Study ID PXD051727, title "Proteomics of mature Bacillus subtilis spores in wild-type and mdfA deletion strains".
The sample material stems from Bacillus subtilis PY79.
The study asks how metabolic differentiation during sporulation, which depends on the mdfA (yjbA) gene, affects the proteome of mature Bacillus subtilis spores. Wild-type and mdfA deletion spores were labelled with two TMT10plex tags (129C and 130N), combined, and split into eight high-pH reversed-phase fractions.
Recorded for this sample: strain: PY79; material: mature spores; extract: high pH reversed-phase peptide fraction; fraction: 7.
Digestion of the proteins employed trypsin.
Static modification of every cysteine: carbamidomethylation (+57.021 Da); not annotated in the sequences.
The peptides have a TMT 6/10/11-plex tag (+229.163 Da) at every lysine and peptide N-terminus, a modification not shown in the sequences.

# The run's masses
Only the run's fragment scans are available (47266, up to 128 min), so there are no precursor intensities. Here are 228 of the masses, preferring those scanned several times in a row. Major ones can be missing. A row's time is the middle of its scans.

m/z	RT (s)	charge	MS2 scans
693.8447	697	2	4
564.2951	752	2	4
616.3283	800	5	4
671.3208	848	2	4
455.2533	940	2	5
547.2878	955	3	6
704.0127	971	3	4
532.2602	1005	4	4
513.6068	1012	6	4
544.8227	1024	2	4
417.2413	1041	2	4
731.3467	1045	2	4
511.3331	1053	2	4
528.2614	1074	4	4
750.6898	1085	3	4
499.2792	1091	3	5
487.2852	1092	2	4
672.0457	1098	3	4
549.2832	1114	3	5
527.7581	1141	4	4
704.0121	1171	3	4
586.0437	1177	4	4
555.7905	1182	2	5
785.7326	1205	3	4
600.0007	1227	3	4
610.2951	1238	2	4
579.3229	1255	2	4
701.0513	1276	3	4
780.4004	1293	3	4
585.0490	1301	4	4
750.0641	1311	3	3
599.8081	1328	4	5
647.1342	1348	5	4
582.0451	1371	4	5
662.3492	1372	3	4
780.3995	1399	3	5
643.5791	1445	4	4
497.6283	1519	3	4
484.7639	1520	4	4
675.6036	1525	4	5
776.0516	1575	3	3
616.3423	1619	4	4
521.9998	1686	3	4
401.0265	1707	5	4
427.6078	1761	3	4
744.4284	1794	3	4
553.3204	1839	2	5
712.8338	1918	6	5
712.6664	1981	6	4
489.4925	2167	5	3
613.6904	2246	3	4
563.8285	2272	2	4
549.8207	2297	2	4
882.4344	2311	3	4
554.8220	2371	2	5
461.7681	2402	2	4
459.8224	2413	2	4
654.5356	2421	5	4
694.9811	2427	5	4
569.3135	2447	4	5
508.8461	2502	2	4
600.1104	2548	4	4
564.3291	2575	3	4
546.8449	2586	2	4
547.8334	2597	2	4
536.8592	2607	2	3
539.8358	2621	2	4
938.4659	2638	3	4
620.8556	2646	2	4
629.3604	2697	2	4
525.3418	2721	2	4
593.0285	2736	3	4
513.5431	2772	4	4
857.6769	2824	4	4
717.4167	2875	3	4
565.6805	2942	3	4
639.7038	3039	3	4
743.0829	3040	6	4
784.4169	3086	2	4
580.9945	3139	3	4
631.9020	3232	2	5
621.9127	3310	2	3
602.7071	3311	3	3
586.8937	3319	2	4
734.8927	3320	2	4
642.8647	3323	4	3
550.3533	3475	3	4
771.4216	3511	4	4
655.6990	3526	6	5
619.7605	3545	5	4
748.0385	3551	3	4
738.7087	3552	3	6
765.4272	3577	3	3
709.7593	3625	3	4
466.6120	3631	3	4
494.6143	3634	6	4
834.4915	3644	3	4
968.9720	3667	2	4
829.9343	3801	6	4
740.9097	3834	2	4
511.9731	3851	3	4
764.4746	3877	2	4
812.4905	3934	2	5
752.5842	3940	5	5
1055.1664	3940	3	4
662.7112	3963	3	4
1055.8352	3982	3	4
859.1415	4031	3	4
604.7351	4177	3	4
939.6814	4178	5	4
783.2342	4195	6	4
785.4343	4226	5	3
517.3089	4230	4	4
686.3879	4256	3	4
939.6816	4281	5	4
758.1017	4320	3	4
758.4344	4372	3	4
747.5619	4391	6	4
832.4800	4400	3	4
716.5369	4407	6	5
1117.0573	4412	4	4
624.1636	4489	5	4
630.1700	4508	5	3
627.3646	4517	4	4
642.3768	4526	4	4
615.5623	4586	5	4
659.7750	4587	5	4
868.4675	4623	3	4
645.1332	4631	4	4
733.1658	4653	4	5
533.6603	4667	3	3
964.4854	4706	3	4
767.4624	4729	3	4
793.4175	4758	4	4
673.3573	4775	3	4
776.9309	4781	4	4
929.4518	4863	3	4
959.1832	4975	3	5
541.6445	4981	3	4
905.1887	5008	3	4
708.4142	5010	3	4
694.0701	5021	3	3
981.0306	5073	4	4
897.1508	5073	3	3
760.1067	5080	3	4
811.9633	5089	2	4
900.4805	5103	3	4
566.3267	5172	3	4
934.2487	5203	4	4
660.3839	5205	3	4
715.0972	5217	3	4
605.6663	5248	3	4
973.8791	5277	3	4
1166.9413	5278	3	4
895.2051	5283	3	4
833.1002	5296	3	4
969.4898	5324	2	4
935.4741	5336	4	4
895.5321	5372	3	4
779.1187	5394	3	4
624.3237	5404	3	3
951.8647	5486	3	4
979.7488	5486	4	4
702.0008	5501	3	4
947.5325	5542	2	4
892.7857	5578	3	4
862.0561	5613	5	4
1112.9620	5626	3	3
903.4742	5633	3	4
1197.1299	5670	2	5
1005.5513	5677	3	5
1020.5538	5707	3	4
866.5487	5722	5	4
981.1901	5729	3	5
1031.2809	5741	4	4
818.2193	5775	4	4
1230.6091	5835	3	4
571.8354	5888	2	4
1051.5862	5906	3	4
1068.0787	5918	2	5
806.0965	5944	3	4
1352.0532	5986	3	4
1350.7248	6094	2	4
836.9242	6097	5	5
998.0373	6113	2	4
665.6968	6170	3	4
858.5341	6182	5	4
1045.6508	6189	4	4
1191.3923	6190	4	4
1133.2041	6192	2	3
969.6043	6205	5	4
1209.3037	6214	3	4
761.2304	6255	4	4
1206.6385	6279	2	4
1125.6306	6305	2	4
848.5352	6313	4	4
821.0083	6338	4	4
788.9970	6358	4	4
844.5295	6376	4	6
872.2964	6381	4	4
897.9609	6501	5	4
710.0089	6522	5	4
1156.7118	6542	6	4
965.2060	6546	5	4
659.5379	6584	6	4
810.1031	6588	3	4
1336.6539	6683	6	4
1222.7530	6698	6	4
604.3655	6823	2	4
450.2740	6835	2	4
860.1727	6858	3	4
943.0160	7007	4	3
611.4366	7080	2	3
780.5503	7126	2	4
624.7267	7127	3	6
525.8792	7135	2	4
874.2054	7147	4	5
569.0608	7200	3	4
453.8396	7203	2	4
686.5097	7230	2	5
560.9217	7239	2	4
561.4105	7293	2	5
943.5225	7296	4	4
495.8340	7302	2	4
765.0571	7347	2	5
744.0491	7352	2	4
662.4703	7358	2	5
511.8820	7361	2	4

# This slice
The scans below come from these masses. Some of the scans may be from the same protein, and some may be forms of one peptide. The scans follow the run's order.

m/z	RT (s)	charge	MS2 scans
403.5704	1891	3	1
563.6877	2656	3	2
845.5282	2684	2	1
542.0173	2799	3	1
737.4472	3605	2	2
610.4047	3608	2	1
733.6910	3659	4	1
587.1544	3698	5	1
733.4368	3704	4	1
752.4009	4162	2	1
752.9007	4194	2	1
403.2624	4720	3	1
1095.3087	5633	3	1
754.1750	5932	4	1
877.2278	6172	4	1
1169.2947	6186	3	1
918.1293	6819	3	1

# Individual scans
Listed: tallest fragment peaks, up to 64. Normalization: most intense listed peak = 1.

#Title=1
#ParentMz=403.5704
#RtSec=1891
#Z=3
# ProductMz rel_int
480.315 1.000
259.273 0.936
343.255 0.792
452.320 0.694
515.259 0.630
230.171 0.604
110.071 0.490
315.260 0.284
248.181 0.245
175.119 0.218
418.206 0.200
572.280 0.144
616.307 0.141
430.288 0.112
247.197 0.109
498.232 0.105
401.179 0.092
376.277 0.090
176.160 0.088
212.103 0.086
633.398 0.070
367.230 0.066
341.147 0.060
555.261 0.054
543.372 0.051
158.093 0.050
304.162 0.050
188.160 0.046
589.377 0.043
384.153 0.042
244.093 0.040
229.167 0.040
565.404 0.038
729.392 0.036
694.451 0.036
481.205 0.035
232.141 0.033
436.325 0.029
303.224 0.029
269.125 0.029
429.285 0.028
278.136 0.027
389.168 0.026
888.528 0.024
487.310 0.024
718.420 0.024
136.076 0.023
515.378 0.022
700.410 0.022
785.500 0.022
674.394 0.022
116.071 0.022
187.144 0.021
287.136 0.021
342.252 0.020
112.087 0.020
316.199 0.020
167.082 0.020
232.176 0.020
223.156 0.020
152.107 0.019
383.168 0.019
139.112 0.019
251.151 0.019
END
Sequences that fit: {"LHITPNER": 0.99}
Source protein: Probable hydrolase YhcX (yhcX, P54608)
Ions assigned:
y1 175.119
y2 304.162
y3 418.206
y4 515.259
y5 616.307
y6 729.392
b1 343.255
b2 480.315
b4 694.451
y1-NH3 158.093
y2-NH3 287.136
y3-NH3 401.179
y4-NH3 498.232
a1 315.260
a2 452.320
a3 565.404
int. PN 212.103
int. HI-CO 223.156
int. NE 244.093
int. HI 251.151
int. PNE 341.147
immonium H 110.071
immonium R-NH3 112.087
tag ion 230.171

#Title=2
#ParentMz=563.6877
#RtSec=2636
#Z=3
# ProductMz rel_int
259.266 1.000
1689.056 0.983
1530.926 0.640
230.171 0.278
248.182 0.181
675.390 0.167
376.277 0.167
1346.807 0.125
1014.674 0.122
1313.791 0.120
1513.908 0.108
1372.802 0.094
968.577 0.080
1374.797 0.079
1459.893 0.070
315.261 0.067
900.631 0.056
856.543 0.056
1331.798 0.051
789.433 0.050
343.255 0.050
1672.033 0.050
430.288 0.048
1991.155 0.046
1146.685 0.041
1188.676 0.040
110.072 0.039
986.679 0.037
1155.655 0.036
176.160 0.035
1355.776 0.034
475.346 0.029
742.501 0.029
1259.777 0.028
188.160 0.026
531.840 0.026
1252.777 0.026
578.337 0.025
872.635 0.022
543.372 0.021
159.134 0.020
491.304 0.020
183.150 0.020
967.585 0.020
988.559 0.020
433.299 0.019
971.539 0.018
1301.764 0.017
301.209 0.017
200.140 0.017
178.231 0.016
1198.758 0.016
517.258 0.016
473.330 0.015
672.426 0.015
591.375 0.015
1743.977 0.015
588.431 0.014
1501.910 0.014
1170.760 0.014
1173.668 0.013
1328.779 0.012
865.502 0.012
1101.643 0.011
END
Sequences that fit: {"ISIKNPSDK": 0.99}
Source protein: Putative efflux system component YhbJ (yhbJ, O31593)
Ions assigned:
y1 376.277
y2 491.304
y3 578.337
y4 675.390
y5 789.433
y6 1146.685
y7 1259.777
y8 1346.807
b1 343.255
b2 430.288
b3 543.372
b4 900.631
b5 1014.674
b7 1198.758
b8 1313.791
b7-NH3(2+) 591.375
a1 315.261
a4 872.635
a5 986.679
a7 1170.760
p 1689.056
int. SIKN 672.426
tag ion 230.171

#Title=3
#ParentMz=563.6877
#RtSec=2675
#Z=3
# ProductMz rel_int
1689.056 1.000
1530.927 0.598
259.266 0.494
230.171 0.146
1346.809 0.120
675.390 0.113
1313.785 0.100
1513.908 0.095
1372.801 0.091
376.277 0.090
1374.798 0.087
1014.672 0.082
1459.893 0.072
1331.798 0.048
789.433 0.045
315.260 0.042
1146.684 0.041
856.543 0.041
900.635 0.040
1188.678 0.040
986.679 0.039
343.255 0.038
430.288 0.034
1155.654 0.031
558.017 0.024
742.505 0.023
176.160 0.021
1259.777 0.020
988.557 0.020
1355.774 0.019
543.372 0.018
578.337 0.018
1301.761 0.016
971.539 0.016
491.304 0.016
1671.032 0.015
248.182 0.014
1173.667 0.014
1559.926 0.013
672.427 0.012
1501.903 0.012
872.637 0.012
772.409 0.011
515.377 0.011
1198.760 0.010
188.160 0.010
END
The same precursor as scan 2. Shared peaks include scan 2's y1, y2, y3, y4, y5, y6, y7 and y8.
Sequences that fit: {"ISIKNPSDK": 0.99}
Source protein: Putative efflux system component YhbJ (yhbJ, O31593)
Ions assigned:
y1 376.277
y2 491.304
y3 578.337
y4 675.390
y5 789.433
y6 1146.684
y7 1259.777
y8 1346.809
b1 343.255
b2 430.288
b3 543.372
b4 900.635
b5 1014.672
b7 1198.760
b8 1313.785
y5-NH3 772.409
a1 315.260
a3 515.377
a4 872.637
a5 986.679
p-NH3(3+) 558.017
p 1689.056
int. SIKN 672.427
tag ion 230.171

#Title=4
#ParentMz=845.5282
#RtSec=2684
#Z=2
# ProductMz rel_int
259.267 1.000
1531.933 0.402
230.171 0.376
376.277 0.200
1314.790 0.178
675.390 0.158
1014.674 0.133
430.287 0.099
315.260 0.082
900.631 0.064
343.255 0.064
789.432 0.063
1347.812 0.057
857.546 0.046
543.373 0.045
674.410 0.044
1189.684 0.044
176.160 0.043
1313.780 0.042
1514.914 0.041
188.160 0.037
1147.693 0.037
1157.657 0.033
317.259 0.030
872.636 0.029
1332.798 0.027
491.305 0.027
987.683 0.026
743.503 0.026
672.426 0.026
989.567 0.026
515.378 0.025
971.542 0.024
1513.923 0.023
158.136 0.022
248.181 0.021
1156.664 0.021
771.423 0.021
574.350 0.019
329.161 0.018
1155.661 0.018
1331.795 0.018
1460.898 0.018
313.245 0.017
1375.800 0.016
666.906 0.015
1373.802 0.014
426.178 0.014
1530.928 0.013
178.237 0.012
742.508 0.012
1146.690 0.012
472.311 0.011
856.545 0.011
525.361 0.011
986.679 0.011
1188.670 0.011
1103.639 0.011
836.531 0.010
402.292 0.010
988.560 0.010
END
Sequences that fit: {"ISIKNPSDK via the M+1 peak": 0.99}
Source protein: Putative efflux system component YhbJ (yhbJ, O31593)
Ions assigned:
y1 376.277
y2 491.305
y4 675.390
y5 789.432
y6 1146.690
b1 343.255
b2 430.287
b3 543.373
b4 900.631
b5 1014.674
b8 1313.780
y5-H2O 771.423
b3-H2O 525.361
a1 315.260
a2 402.292
a3 515.378
a4 872.636
a5 986.679
int. SIKN 672.426
tag ion 230.171
a5 isotope 987.683
y6 isotope 1147.693
b8 isotope 1314.790

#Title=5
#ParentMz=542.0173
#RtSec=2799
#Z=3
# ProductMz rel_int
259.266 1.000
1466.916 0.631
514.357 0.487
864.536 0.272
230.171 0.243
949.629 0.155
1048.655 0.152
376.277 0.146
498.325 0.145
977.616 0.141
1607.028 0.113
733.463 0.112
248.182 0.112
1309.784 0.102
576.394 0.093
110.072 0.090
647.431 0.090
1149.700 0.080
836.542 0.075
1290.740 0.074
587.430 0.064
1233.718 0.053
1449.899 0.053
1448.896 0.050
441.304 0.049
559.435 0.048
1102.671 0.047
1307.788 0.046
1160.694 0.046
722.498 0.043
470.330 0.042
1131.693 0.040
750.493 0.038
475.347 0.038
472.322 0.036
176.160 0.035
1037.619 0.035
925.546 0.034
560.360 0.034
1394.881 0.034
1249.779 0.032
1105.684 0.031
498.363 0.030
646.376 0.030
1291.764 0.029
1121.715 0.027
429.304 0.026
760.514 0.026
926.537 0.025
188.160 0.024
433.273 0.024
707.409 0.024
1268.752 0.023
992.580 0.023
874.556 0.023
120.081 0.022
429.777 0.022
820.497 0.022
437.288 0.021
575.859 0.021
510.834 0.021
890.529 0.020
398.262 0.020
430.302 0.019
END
Sequences that fit: {"KYNLATVK": 0.99}
Source protein: UPF0699 transmembrane protein YdbS (ydbS, P96615)
Ions assigned:
y1 376.277
y2 475.347
y3 576.394
y4 647.431
y5 760.514
y6 874.556
y7 1037.619
b1 587.430
b2 750.493
b3 864.536
b4 977.616
b5 1048.655
b6 1149.700
b2-NH3 733.463
b6-H2O 1131.693
a1 559.435
a2 722.498
a3 836.542
a4 949.629
a6 1121.715
tag ion 230.171

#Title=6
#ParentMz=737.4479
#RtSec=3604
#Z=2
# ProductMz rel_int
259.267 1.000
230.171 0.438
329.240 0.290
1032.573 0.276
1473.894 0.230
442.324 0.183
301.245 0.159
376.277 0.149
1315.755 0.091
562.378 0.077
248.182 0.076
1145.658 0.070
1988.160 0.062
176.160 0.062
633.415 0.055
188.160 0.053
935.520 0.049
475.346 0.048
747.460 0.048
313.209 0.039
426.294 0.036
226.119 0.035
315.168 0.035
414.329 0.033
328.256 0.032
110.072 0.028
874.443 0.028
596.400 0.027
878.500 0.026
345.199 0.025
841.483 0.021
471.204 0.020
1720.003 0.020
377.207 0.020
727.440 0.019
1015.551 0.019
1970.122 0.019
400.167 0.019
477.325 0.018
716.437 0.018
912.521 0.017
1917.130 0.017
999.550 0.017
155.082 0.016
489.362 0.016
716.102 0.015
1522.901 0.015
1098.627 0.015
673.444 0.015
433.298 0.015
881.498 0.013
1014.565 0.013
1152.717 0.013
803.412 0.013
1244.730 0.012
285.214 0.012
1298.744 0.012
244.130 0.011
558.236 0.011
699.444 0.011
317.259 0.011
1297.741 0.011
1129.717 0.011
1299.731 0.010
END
Sequences that fit: {"VLPGMNASVK": 0.99}
Source protein: Putative efflux system component YhbJ (yhbJ, O31593)
Ions assigned:
y1 376.277
y2 475.346
y3 562.378
y4 633.415
y5 747.460
y6 878.500
y7 935.520
y8 1032.573
y9 1145.658
b1 329.240
b2 442.324
b4 596.400
b5 727.440
b6 841.483
b7 912.521
b8 999.550
b9 1098.627
y8-H2O 1014.565
y8-NH3 1015.551
a1 301.245
a2 414.329
a5 699.444
p 1473.894
int. PGMN 400.167
int. PGMNA 471.204
int. PGMNAS 558.236
tag ion 230.171

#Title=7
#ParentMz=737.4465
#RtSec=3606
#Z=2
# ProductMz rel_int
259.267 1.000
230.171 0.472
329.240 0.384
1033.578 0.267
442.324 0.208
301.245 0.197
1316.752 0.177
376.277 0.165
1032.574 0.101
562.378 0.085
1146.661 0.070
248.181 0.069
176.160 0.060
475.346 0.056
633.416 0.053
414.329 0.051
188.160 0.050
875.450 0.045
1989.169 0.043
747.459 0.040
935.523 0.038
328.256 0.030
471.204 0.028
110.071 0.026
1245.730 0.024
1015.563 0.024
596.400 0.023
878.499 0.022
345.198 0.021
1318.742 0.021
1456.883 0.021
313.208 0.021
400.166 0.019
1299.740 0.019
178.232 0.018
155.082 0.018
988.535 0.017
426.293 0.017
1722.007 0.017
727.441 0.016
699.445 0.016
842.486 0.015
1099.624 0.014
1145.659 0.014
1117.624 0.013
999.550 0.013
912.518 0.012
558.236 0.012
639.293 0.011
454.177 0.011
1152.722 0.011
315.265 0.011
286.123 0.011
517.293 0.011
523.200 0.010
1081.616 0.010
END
The same precursor as scan 6 and at about the same time. Recurring here: scan 6's y2, y3, y4, y5, y6, y7, y8 and y9.
Sequences that fit: {"VLPGMNASVK": 0.99}
Source protein: Putative efflux system component YhbJ (yhbJ, O31593)
Ions assigned:
y1 376.277
y2 475.346
y3 562.378
y4 633.416
y5 747.459
y6 878.499
y7 935.523
y8 1032.574
y9 1145.659
b1 329.240
b2 442.324
b4 596.400
b5 727.441
b7 912.518
b8 999.550
a1 301.245
a2 414.329
a5 699.445
int. PGM 286.123
int. PGMN 400.166
int. PGMNA 471.204
int. PGMNAS 558.236
tag ion 230.171

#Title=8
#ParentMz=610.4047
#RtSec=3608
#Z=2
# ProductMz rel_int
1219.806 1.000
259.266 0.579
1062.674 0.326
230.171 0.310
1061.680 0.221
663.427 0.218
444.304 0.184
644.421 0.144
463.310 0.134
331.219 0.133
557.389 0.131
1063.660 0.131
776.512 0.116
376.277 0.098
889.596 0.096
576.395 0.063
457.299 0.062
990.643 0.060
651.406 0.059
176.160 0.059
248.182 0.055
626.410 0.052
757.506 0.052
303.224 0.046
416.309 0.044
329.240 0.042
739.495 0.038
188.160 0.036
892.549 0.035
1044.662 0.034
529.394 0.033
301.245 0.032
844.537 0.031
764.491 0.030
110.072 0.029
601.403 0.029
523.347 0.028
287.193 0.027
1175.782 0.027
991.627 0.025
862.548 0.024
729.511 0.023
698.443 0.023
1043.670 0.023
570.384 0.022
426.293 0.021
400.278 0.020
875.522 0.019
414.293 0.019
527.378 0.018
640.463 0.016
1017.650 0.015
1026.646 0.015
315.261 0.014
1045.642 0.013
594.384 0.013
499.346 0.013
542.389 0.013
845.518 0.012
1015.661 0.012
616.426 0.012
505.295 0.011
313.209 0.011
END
Sequences that fit: {"TLISISK": 0.99}
Source protein: Uncharacterized protein YwnC (ywnC, P71038)
Ions assigned:
y1 376.277
y2 463.310
y3 576.395
y4 663.427
y5 776.512
y6 889.596
b1 331.219
b2 444.304
b3 557.389
b4 644.421
b5 757.506
b6 844.537
b2-H2O 426.293
b4-H2O 626.410
b5-H2O 739.495
a1 303.224
a2 416.309
a3 529.394
a4 616.426
a5 729.511
p-H2O(2+) 601.403
p 1219.806
tag ion 230.171
Looks chimeric with: VQIGAFK, 2+, precursor 610.89. Ions: b2 457.299, y2 523.347, b3 570.384, y3 594.384, y4 651.406, b5 698.443, y5 764.491, b6 845.518, y6 892.549

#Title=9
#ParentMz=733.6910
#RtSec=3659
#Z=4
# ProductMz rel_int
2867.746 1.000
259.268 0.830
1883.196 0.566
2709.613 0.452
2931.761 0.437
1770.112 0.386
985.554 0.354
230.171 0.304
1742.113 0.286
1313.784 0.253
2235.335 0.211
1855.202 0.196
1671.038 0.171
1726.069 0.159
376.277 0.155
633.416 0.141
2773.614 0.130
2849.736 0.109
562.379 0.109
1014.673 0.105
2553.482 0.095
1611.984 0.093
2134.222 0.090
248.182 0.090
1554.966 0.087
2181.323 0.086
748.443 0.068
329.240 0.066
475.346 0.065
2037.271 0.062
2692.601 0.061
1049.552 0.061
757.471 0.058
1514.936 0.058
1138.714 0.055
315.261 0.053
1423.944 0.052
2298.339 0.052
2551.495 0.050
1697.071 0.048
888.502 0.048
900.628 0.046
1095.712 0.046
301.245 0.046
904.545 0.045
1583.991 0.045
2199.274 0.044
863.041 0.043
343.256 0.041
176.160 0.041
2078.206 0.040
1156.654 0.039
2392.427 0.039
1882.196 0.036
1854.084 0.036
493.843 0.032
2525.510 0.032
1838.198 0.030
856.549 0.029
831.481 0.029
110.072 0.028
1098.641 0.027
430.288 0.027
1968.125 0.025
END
Compared with scan 2, the neutral mass is about 1242.69 Da heavier. Recurring here: that scan's b1, b2, b4, b5, b8 and y1.
Sequences that fit: {"ISIKNPSDKVLPGM(+15.99)N(+0.98)ASVK": 0.80, "ISIKNPSDKVLP(+15.99)GMN(+0.98)ASVK": 0.15}
Source protein: Putative efflux system component YhbJ (yhbJ, O31593)
Ions assigned, assuming the first:
y1 376.277
y2 475.346
y3 562.379
y4 633.416
y5 748.443
y8 1049.552
b1 343.256
b2 430.288
b4 900.628
b5 1014.673
b8 1313.784
b9 1671.038
b10 1770.112
b11 1883.196
b13 2037.271
y6-CH4SO 831.481
y7-CH4SO 888.502
y8-CH4SO 985.554
y9-CH4SO 1098.641
y11-CH4SO 1554.966
y14-CH4SO 1854.084
y15-CH4SO 1968.125
y18-CH4SO 2525.510
b15-CH4SO 2235.335
a1 315.261
a10 1742.113
a11 1855.202
tag ion 230.171

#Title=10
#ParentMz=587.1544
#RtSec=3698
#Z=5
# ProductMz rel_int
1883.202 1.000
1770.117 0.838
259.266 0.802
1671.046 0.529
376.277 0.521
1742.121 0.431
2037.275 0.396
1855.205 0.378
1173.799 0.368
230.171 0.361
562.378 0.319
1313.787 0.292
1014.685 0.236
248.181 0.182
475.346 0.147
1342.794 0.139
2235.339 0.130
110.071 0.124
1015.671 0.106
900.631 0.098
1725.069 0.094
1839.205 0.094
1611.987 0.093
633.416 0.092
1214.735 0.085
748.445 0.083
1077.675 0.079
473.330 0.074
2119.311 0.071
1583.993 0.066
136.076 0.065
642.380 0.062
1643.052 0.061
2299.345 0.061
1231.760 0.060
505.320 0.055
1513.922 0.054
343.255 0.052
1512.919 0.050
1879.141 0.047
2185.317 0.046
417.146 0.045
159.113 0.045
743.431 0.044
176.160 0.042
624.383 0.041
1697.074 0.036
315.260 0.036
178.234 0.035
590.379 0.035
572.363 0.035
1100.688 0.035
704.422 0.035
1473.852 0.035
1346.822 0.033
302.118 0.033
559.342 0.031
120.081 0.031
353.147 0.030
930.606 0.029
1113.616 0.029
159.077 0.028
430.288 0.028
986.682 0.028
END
Compared with scan 2, the neutral mass is about 1242.69 Da heavier. Recurring here: scan 2's b1, b2, b4, b8 and y1.
Sequences that fit: {"ISIKNPSDKVLPGM(+15.99)N(+0.98)ASVK": 0.85, "none of these": 0.15}
Source protein: Putative efflux system component YhbJ (yhbJ, O31593)
Ions assigned:
y1 376.277
y2 475.346
y3 562.378
y4 633.416
y5 748.445
b1 343.255
b2 430.288
b4 900.631
b8 1313.787
b9 1671.046
b10 1770.117
b11 1883.202
b13 2037.275
b15 2299.345
b15-CH4SO 2235.339
a1 315.260
a9 1643.052
a10 1742.121
a11 1855.205
int. AS 159.077
int. PGM(+15.99) 302.118
int. PGM(+15.99)N(+0.98) 417.146
int. DKV 572.363
tag ion 230.171

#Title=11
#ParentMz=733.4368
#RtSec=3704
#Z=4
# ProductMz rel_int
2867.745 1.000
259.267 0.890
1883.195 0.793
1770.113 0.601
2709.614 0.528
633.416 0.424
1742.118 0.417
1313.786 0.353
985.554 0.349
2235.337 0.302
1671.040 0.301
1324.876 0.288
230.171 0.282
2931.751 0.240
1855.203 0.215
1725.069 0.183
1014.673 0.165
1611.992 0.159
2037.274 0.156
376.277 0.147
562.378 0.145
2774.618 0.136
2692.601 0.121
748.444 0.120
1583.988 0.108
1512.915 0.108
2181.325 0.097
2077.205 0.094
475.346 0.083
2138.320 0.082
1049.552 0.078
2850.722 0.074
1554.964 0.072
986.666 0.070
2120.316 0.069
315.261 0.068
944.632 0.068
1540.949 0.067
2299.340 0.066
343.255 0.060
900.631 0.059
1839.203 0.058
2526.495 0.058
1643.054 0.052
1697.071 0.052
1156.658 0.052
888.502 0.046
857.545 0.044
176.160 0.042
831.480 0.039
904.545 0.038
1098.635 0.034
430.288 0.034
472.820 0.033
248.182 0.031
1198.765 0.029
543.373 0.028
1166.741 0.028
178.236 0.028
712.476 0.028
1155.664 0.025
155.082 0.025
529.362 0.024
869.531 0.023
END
Against scan 10, this peptide measures about 1.02 Da lighter. The peaks in common include that scan's b9, b10, b11, b13, y1, y2, y3 and y4.
Sequences that fit: {"ISIKNPSDKVLPGM(+15.99)NASVK": 0.90}
Source protein: Putative efflux system component YhbJ (yhbJ, O31593)
Ions assigned:
y1 376.277
y2 475.346
y3 562.378
y4 633.416
b1 343.255
b2 430.288
b3 543.373
b4 900.631
b5 1014.673
b7 1198.765
b8 1313.786
b9 1671.040
b10 1770.113
b11 1883.195
b13 2037.274
b14-CH4SO 2120.316
a1 315.261
a9 1643.054
a10 1742.118
a11 1855.203
int. PSDKVL 869.531
tag ion 230.171

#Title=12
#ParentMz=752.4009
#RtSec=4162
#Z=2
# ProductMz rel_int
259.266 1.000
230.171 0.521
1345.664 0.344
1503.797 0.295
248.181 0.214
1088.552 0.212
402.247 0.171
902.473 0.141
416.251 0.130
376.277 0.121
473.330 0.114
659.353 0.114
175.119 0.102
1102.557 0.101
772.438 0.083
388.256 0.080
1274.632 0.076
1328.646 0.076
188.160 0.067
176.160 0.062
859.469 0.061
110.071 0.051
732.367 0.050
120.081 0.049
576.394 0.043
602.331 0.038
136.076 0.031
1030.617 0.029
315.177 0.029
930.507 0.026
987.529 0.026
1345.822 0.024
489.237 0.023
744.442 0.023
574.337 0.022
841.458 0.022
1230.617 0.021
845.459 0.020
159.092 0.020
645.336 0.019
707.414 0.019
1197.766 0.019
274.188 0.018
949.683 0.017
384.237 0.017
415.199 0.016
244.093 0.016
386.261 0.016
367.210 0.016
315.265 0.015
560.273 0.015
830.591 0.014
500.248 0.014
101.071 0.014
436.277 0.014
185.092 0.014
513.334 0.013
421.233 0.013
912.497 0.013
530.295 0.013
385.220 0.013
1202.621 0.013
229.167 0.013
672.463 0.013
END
Sequences that fit: {"WWGISAGDQVR": 0.99}
Source protein: Probable hydrolase YhcX (yhcX, P54608)
Ions assigned:
y1 175.119
y2 274.188
y3 402.247
y6 645.336
y7 732.367
y8 845.459
y9 902.473
y10 1088.552
b1 416.251
b2 602.331
b3 659.353
b4 772.438
b5 859.469
b6 930.507
b7 987.529
b8 1102.557
b9 1230.617
y3-H2O 384.237
y3-NH3 385.220
y4-NH3 500.248
b5-H2O 841.458
b6-H2O 912.497
a1 388.256
a2 574.337
a4 744.442
a9 1202.621
p 1503.797
int. AGD 244.093
immonium Q 101.071
immonium W 159.092
tag ion 230.171

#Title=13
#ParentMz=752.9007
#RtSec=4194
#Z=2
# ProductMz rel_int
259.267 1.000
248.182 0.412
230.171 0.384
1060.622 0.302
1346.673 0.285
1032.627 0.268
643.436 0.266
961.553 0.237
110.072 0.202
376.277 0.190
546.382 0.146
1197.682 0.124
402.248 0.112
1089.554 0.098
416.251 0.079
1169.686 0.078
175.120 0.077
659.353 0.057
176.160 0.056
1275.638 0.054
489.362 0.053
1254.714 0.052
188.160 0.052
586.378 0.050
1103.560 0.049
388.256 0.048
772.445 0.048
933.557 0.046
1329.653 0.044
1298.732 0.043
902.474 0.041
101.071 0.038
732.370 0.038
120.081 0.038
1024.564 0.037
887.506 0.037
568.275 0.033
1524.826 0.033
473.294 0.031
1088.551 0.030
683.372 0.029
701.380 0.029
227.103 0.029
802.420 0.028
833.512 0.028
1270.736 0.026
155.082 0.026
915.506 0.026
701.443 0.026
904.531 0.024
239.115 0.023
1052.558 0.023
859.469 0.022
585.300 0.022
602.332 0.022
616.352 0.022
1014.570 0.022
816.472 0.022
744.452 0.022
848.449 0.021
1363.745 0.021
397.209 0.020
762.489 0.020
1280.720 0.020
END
Sequences that fit: {"WWGISAGDQVR via the M+1 peak": 0.85, "none of these": 0.15}
Source protein: Probable hydrolase YhcX (yhcX, P54608)
Ions assigned:
y1 175.120
y3 402.248
y7 732.370
y9 902.474
y10 1088.551
b1 416.251
b2 602.332
b3 659.353
b4 772.445
b5 859.469
a1 388.256
immonium Q 101.071
tag ion 230.171
y10 isotope 1089.554

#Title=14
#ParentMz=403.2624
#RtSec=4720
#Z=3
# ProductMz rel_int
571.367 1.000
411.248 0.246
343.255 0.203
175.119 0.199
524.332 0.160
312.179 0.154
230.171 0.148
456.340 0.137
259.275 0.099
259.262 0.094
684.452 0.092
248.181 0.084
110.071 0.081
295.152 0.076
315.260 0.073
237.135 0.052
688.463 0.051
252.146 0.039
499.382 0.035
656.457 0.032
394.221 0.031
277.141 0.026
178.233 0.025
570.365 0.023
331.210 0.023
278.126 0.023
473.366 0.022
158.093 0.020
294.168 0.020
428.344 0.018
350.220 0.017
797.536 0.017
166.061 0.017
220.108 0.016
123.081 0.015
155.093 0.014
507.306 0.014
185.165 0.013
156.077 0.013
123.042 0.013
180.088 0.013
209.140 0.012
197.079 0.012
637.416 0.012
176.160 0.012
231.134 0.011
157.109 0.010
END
Sequences that fit: {"LLDILVHR": 0.99}
Source protein: Spore coat polysaccharide biosynthesis protein SpsF (spsF, P39626)
Ions assigned:
y1 175.119
y2 312.179
y3 411.248
y4 524.332
y5 637.416
b1 343.255
b2 456.340
b3 571.367
b4 684.452
b5 797.536
y1-H2O 157.109
y1-NH3 158.093
y2-H2O 294.168
y2-NH3 295.152
y3-NH3 394.221
y4-NH3 507.306
a1 315.260
a2 428.344
a4 656.457
int. VH-CO 209.140
int. VH 237.135
int. LVH 350.220
immonium H 110.071
tag ion 230.171

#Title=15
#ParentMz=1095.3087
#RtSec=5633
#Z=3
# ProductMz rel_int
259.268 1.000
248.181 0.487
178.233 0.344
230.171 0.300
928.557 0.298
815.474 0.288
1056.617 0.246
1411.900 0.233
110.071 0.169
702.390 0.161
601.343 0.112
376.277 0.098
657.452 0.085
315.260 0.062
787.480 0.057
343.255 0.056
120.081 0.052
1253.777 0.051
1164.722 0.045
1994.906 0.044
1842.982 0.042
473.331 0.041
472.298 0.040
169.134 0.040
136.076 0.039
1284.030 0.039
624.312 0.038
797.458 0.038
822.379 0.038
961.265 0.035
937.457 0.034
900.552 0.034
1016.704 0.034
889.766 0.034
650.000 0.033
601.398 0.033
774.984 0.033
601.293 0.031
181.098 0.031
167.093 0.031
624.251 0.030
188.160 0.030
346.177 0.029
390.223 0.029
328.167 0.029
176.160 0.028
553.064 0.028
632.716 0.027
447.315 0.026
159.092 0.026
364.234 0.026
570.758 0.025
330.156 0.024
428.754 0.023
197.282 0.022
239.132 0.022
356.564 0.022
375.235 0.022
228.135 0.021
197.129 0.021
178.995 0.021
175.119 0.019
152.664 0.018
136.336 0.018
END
Sequences that fit: unknown

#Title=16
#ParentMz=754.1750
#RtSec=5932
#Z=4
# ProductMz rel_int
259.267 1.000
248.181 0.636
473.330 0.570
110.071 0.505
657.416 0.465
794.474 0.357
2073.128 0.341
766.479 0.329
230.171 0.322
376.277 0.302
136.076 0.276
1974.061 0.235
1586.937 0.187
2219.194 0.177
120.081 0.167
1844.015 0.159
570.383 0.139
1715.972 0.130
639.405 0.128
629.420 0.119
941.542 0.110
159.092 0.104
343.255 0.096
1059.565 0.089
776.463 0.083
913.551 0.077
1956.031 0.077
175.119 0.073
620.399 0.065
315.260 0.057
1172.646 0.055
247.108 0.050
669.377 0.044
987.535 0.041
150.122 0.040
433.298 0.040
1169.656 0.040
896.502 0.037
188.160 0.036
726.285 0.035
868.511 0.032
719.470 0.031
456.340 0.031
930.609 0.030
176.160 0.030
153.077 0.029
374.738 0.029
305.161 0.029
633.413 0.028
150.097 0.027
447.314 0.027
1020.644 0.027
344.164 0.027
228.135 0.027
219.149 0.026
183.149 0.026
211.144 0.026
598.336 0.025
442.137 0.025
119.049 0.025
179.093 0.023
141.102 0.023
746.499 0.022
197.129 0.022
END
Sequences that fit: {"IIGGSHFVEEEGKIYNIAYLFR": 0.90}
Source protein: Probable hydrolase YhcX (yhcX, P54608)
Ions assigned:
y1 175.119
y4 598.336
y5 669.377
y7 896.502
y8 1059.565
y9 1172.646
y11 1586.937
y12 1715.972
y14 1974.061
y14(2+) 987.535
y15 2073.128
b1 343.255
b2 456.340
b4 570.383
b5 657.416
b6 794.474
b7 941.542
b9 1169.656
y2-NH3 305.161
b5-H2O 639.405
b6-H2O 776.463
a1 315.260
a5 629.420
a6 766.479
a7 913.551
int. NI 228.135
immonium H 110.071
immonium F 120.081
immonium Y 136.076
tag ion 230.171

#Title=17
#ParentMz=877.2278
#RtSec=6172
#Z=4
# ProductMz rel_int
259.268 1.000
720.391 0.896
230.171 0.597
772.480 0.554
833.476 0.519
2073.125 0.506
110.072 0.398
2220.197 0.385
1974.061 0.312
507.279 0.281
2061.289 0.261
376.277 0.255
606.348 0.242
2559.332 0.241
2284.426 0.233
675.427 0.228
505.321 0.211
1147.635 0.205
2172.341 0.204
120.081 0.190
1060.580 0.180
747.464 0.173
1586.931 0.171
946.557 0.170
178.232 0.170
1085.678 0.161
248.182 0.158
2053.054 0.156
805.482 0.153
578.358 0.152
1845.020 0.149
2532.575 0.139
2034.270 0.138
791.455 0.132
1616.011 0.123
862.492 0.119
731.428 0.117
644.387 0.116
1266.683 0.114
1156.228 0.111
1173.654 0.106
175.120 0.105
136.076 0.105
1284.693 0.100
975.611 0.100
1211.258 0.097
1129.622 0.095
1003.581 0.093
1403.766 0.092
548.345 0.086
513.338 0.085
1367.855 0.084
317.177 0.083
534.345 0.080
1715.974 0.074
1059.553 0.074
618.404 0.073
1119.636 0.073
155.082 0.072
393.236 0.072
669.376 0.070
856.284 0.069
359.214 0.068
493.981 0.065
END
Sequences that fit: {"YNVNIIGGSHFVEEEGKIYNIAYLFR via the M+2 peak": 0.99}
Source protein: Probable hydrolase YhcX (yhcX, P54608)
Ions assigned:
y1 175.120
y5 669.376
y11 1586.931
y12 1715.974
y13 1845.020
y14 1974.061
y15 2073.125
y16 2220.197
b1 393.236
b2 507.279
b3 606.348
b4 720.391
b5 833.476
b6 946.557
b7 1003.581
b9 1147.635
b10 1284.693
b9-H2O 1129.622
b10-H2O 1266.683
a3 578.358
a5 805.482
a9 1119.636
immonium H 110.072
immonium F 120.081
immonium Y 136.076
tag ion 230.171

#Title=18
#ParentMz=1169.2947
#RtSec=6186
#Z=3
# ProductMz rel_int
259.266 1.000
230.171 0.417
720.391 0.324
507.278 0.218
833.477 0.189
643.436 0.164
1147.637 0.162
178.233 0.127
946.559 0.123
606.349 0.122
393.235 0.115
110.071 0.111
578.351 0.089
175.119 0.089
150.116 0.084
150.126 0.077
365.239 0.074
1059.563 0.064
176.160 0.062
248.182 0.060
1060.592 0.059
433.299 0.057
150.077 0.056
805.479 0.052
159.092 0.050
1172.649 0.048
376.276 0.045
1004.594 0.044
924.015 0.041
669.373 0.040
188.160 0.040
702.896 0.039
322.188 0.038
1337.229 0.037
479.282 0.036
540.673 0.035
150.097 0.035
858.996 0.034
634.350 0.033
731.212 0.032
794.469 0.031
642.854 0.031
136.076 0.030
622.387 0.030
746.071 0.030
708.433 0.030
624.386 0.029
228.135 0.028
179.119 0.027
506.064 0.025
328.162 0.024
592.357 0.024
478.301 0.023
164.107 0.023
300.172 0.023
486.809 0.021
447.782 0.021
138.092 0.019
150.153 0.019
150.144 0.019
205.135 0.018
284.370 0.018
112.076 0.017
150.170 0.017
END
Sequences that fit: {"YNVNIIGGSHFVEEEGKIYNIAYLFR via the M+2 peak": 0.99}
Source protein: Probable hydrolase YhcX (yhcX, P54608)
Ions assigned:
y1 175.119
y2 322.188
y5 669.373
y8 1059.563
y9 1172.649
b1 393.235
b2 507.278
b3 606.349
b4 720.391
b5 833.477
b6 946.559
b8 1060.592
b9 1147.637
b10(2+) 642.854
a1 365.239
a2 479.282
a3 578.351
a5 805.479
int. IGG 228.135
int. NVN 328.162
immonium H 110.071
immonium Y 136.076
tag ion 230.171

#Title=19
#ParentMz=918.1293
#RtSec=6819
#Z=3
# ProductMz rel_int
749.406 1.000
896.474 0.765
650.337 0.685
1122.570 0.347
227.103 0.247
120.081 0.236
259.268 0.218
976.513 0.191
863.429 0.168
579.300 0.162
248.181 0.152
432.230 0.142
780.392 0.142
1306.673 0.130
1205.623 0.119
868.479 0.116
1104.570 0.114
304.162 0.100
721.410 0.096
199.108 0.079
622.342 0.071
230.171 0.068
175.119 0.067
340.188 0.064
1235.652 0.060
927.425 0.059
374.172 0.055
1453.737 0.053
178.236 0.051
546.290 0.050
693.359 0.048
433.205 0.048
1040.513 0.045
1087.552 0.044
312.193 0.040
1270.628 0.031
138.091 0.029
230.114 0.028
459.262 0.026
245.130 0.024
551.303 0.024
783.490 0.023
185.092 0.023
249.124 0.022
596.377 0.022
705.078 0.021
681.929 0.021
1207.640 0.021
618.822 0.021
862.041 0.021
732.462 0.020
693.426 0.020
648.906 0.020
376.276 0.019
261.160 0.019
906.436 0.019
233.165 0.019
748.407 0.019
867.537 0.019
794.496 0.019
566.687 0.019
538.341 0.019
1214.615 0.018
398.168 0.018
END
Sequences that fit: {"SDFAVFPEIFTTQLM(+15.99)SFLEER": 0.99}
Source protein: Probable hydrolase YhcX (yhcX, P54608)
Ions assigned:
y1 175.119
y2 304.162
y3 433.205
y4 546.290
y5 693.359
y6 780.392
y7 927.425
y8 1040.513
y18(2+) 1087.552
b2 432.230
b3 579.300
b4 650.337
b5 749.406
b6 896.474
b8 1122.570
b9 1235.652
y7-CH4SO 863.429
y8-CH4SO 976.513
y10-CH4SO 1205.623
y11-CH4SO 1306.673
y12-CH4SO 1453.737
b8-H2O 1104.570
a3 551.303
a4 622.342
a5 721.410
a6 868.479
int. PE-CO 199.108
int. PE 227.103
int. TQ 230.114
int. IF-CO 233.165
int. FP 245.130
int. FT 249.124
int. IF 261.160
int. PEI 340.188
int. FPE 374.172
immonium F 120.081
tag ion 230.171

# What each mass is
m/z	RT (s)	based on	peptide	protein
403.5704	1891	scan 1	LHITPNER	yhcX
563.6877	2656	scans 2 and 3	ISIKNPSDK	yhbJ
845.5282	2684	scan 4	ISIKNPSDK via the M+1 peak	yhbJ
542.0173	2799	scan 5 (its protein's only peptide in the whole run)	KYNLATVK	ydbS (rests on one peptide)
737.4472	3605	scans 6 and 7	VLPGMNASVK	yhbJ
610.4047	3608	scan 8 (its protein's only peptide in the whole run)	TLISISK	ywnC (rests on one peptide)
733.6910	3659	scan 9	ISIKNPSDKVLPGM(+15.99)N(+0.98)ASVK (site uncertain)	yhbJ
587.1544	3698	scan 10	ISIKNPSDKVLPGM(+15.99)N(+0.98)ASVK	yhbJ
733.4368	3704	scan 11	ISIKNPSDKVLPGM(+15.99)NASVK	yhbJ
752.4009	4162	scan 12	WWGISAGDQVR	yhcX
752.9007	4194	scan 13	WWGISAGDQVR via the M+1 peak	yhcX
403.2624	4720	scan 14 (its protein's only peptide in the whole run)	LLDILVHR	spsF (rests on one peptide)
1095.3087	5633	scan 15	unassigned	-
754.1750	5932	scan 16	IIGGSHFVEEEGKIYNIAYLFR	yhcX
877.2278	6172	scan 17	YNVNIIGGSHFVEEEGKIYNIAYLFR via the M+2 peak	yhcX
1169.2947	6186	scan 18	YNVNIIGGSHFVEEEGKIYNIAYLFR via the M+2 peak	yhcX
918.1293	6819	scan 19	SDFAVFPEIFTTQLM(+15.99)SFLEER	yhcX

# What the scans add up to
- Scans 1, 12, 13, 16, 17, 18 and 19: 5 peptides of Probable hydrolase YhcX (yhcX, P54608). These scans cover residues 263-283, 310-335, 346-353 and 355-365 of its 513 residues.
- Scans 2, 3, 4, 6, 7, 9, 10 and 11: 3 peptides of Putative efflux system component YhbJ (yhbJ, O31593). These scans cover residues 200-218 of its 221 residues.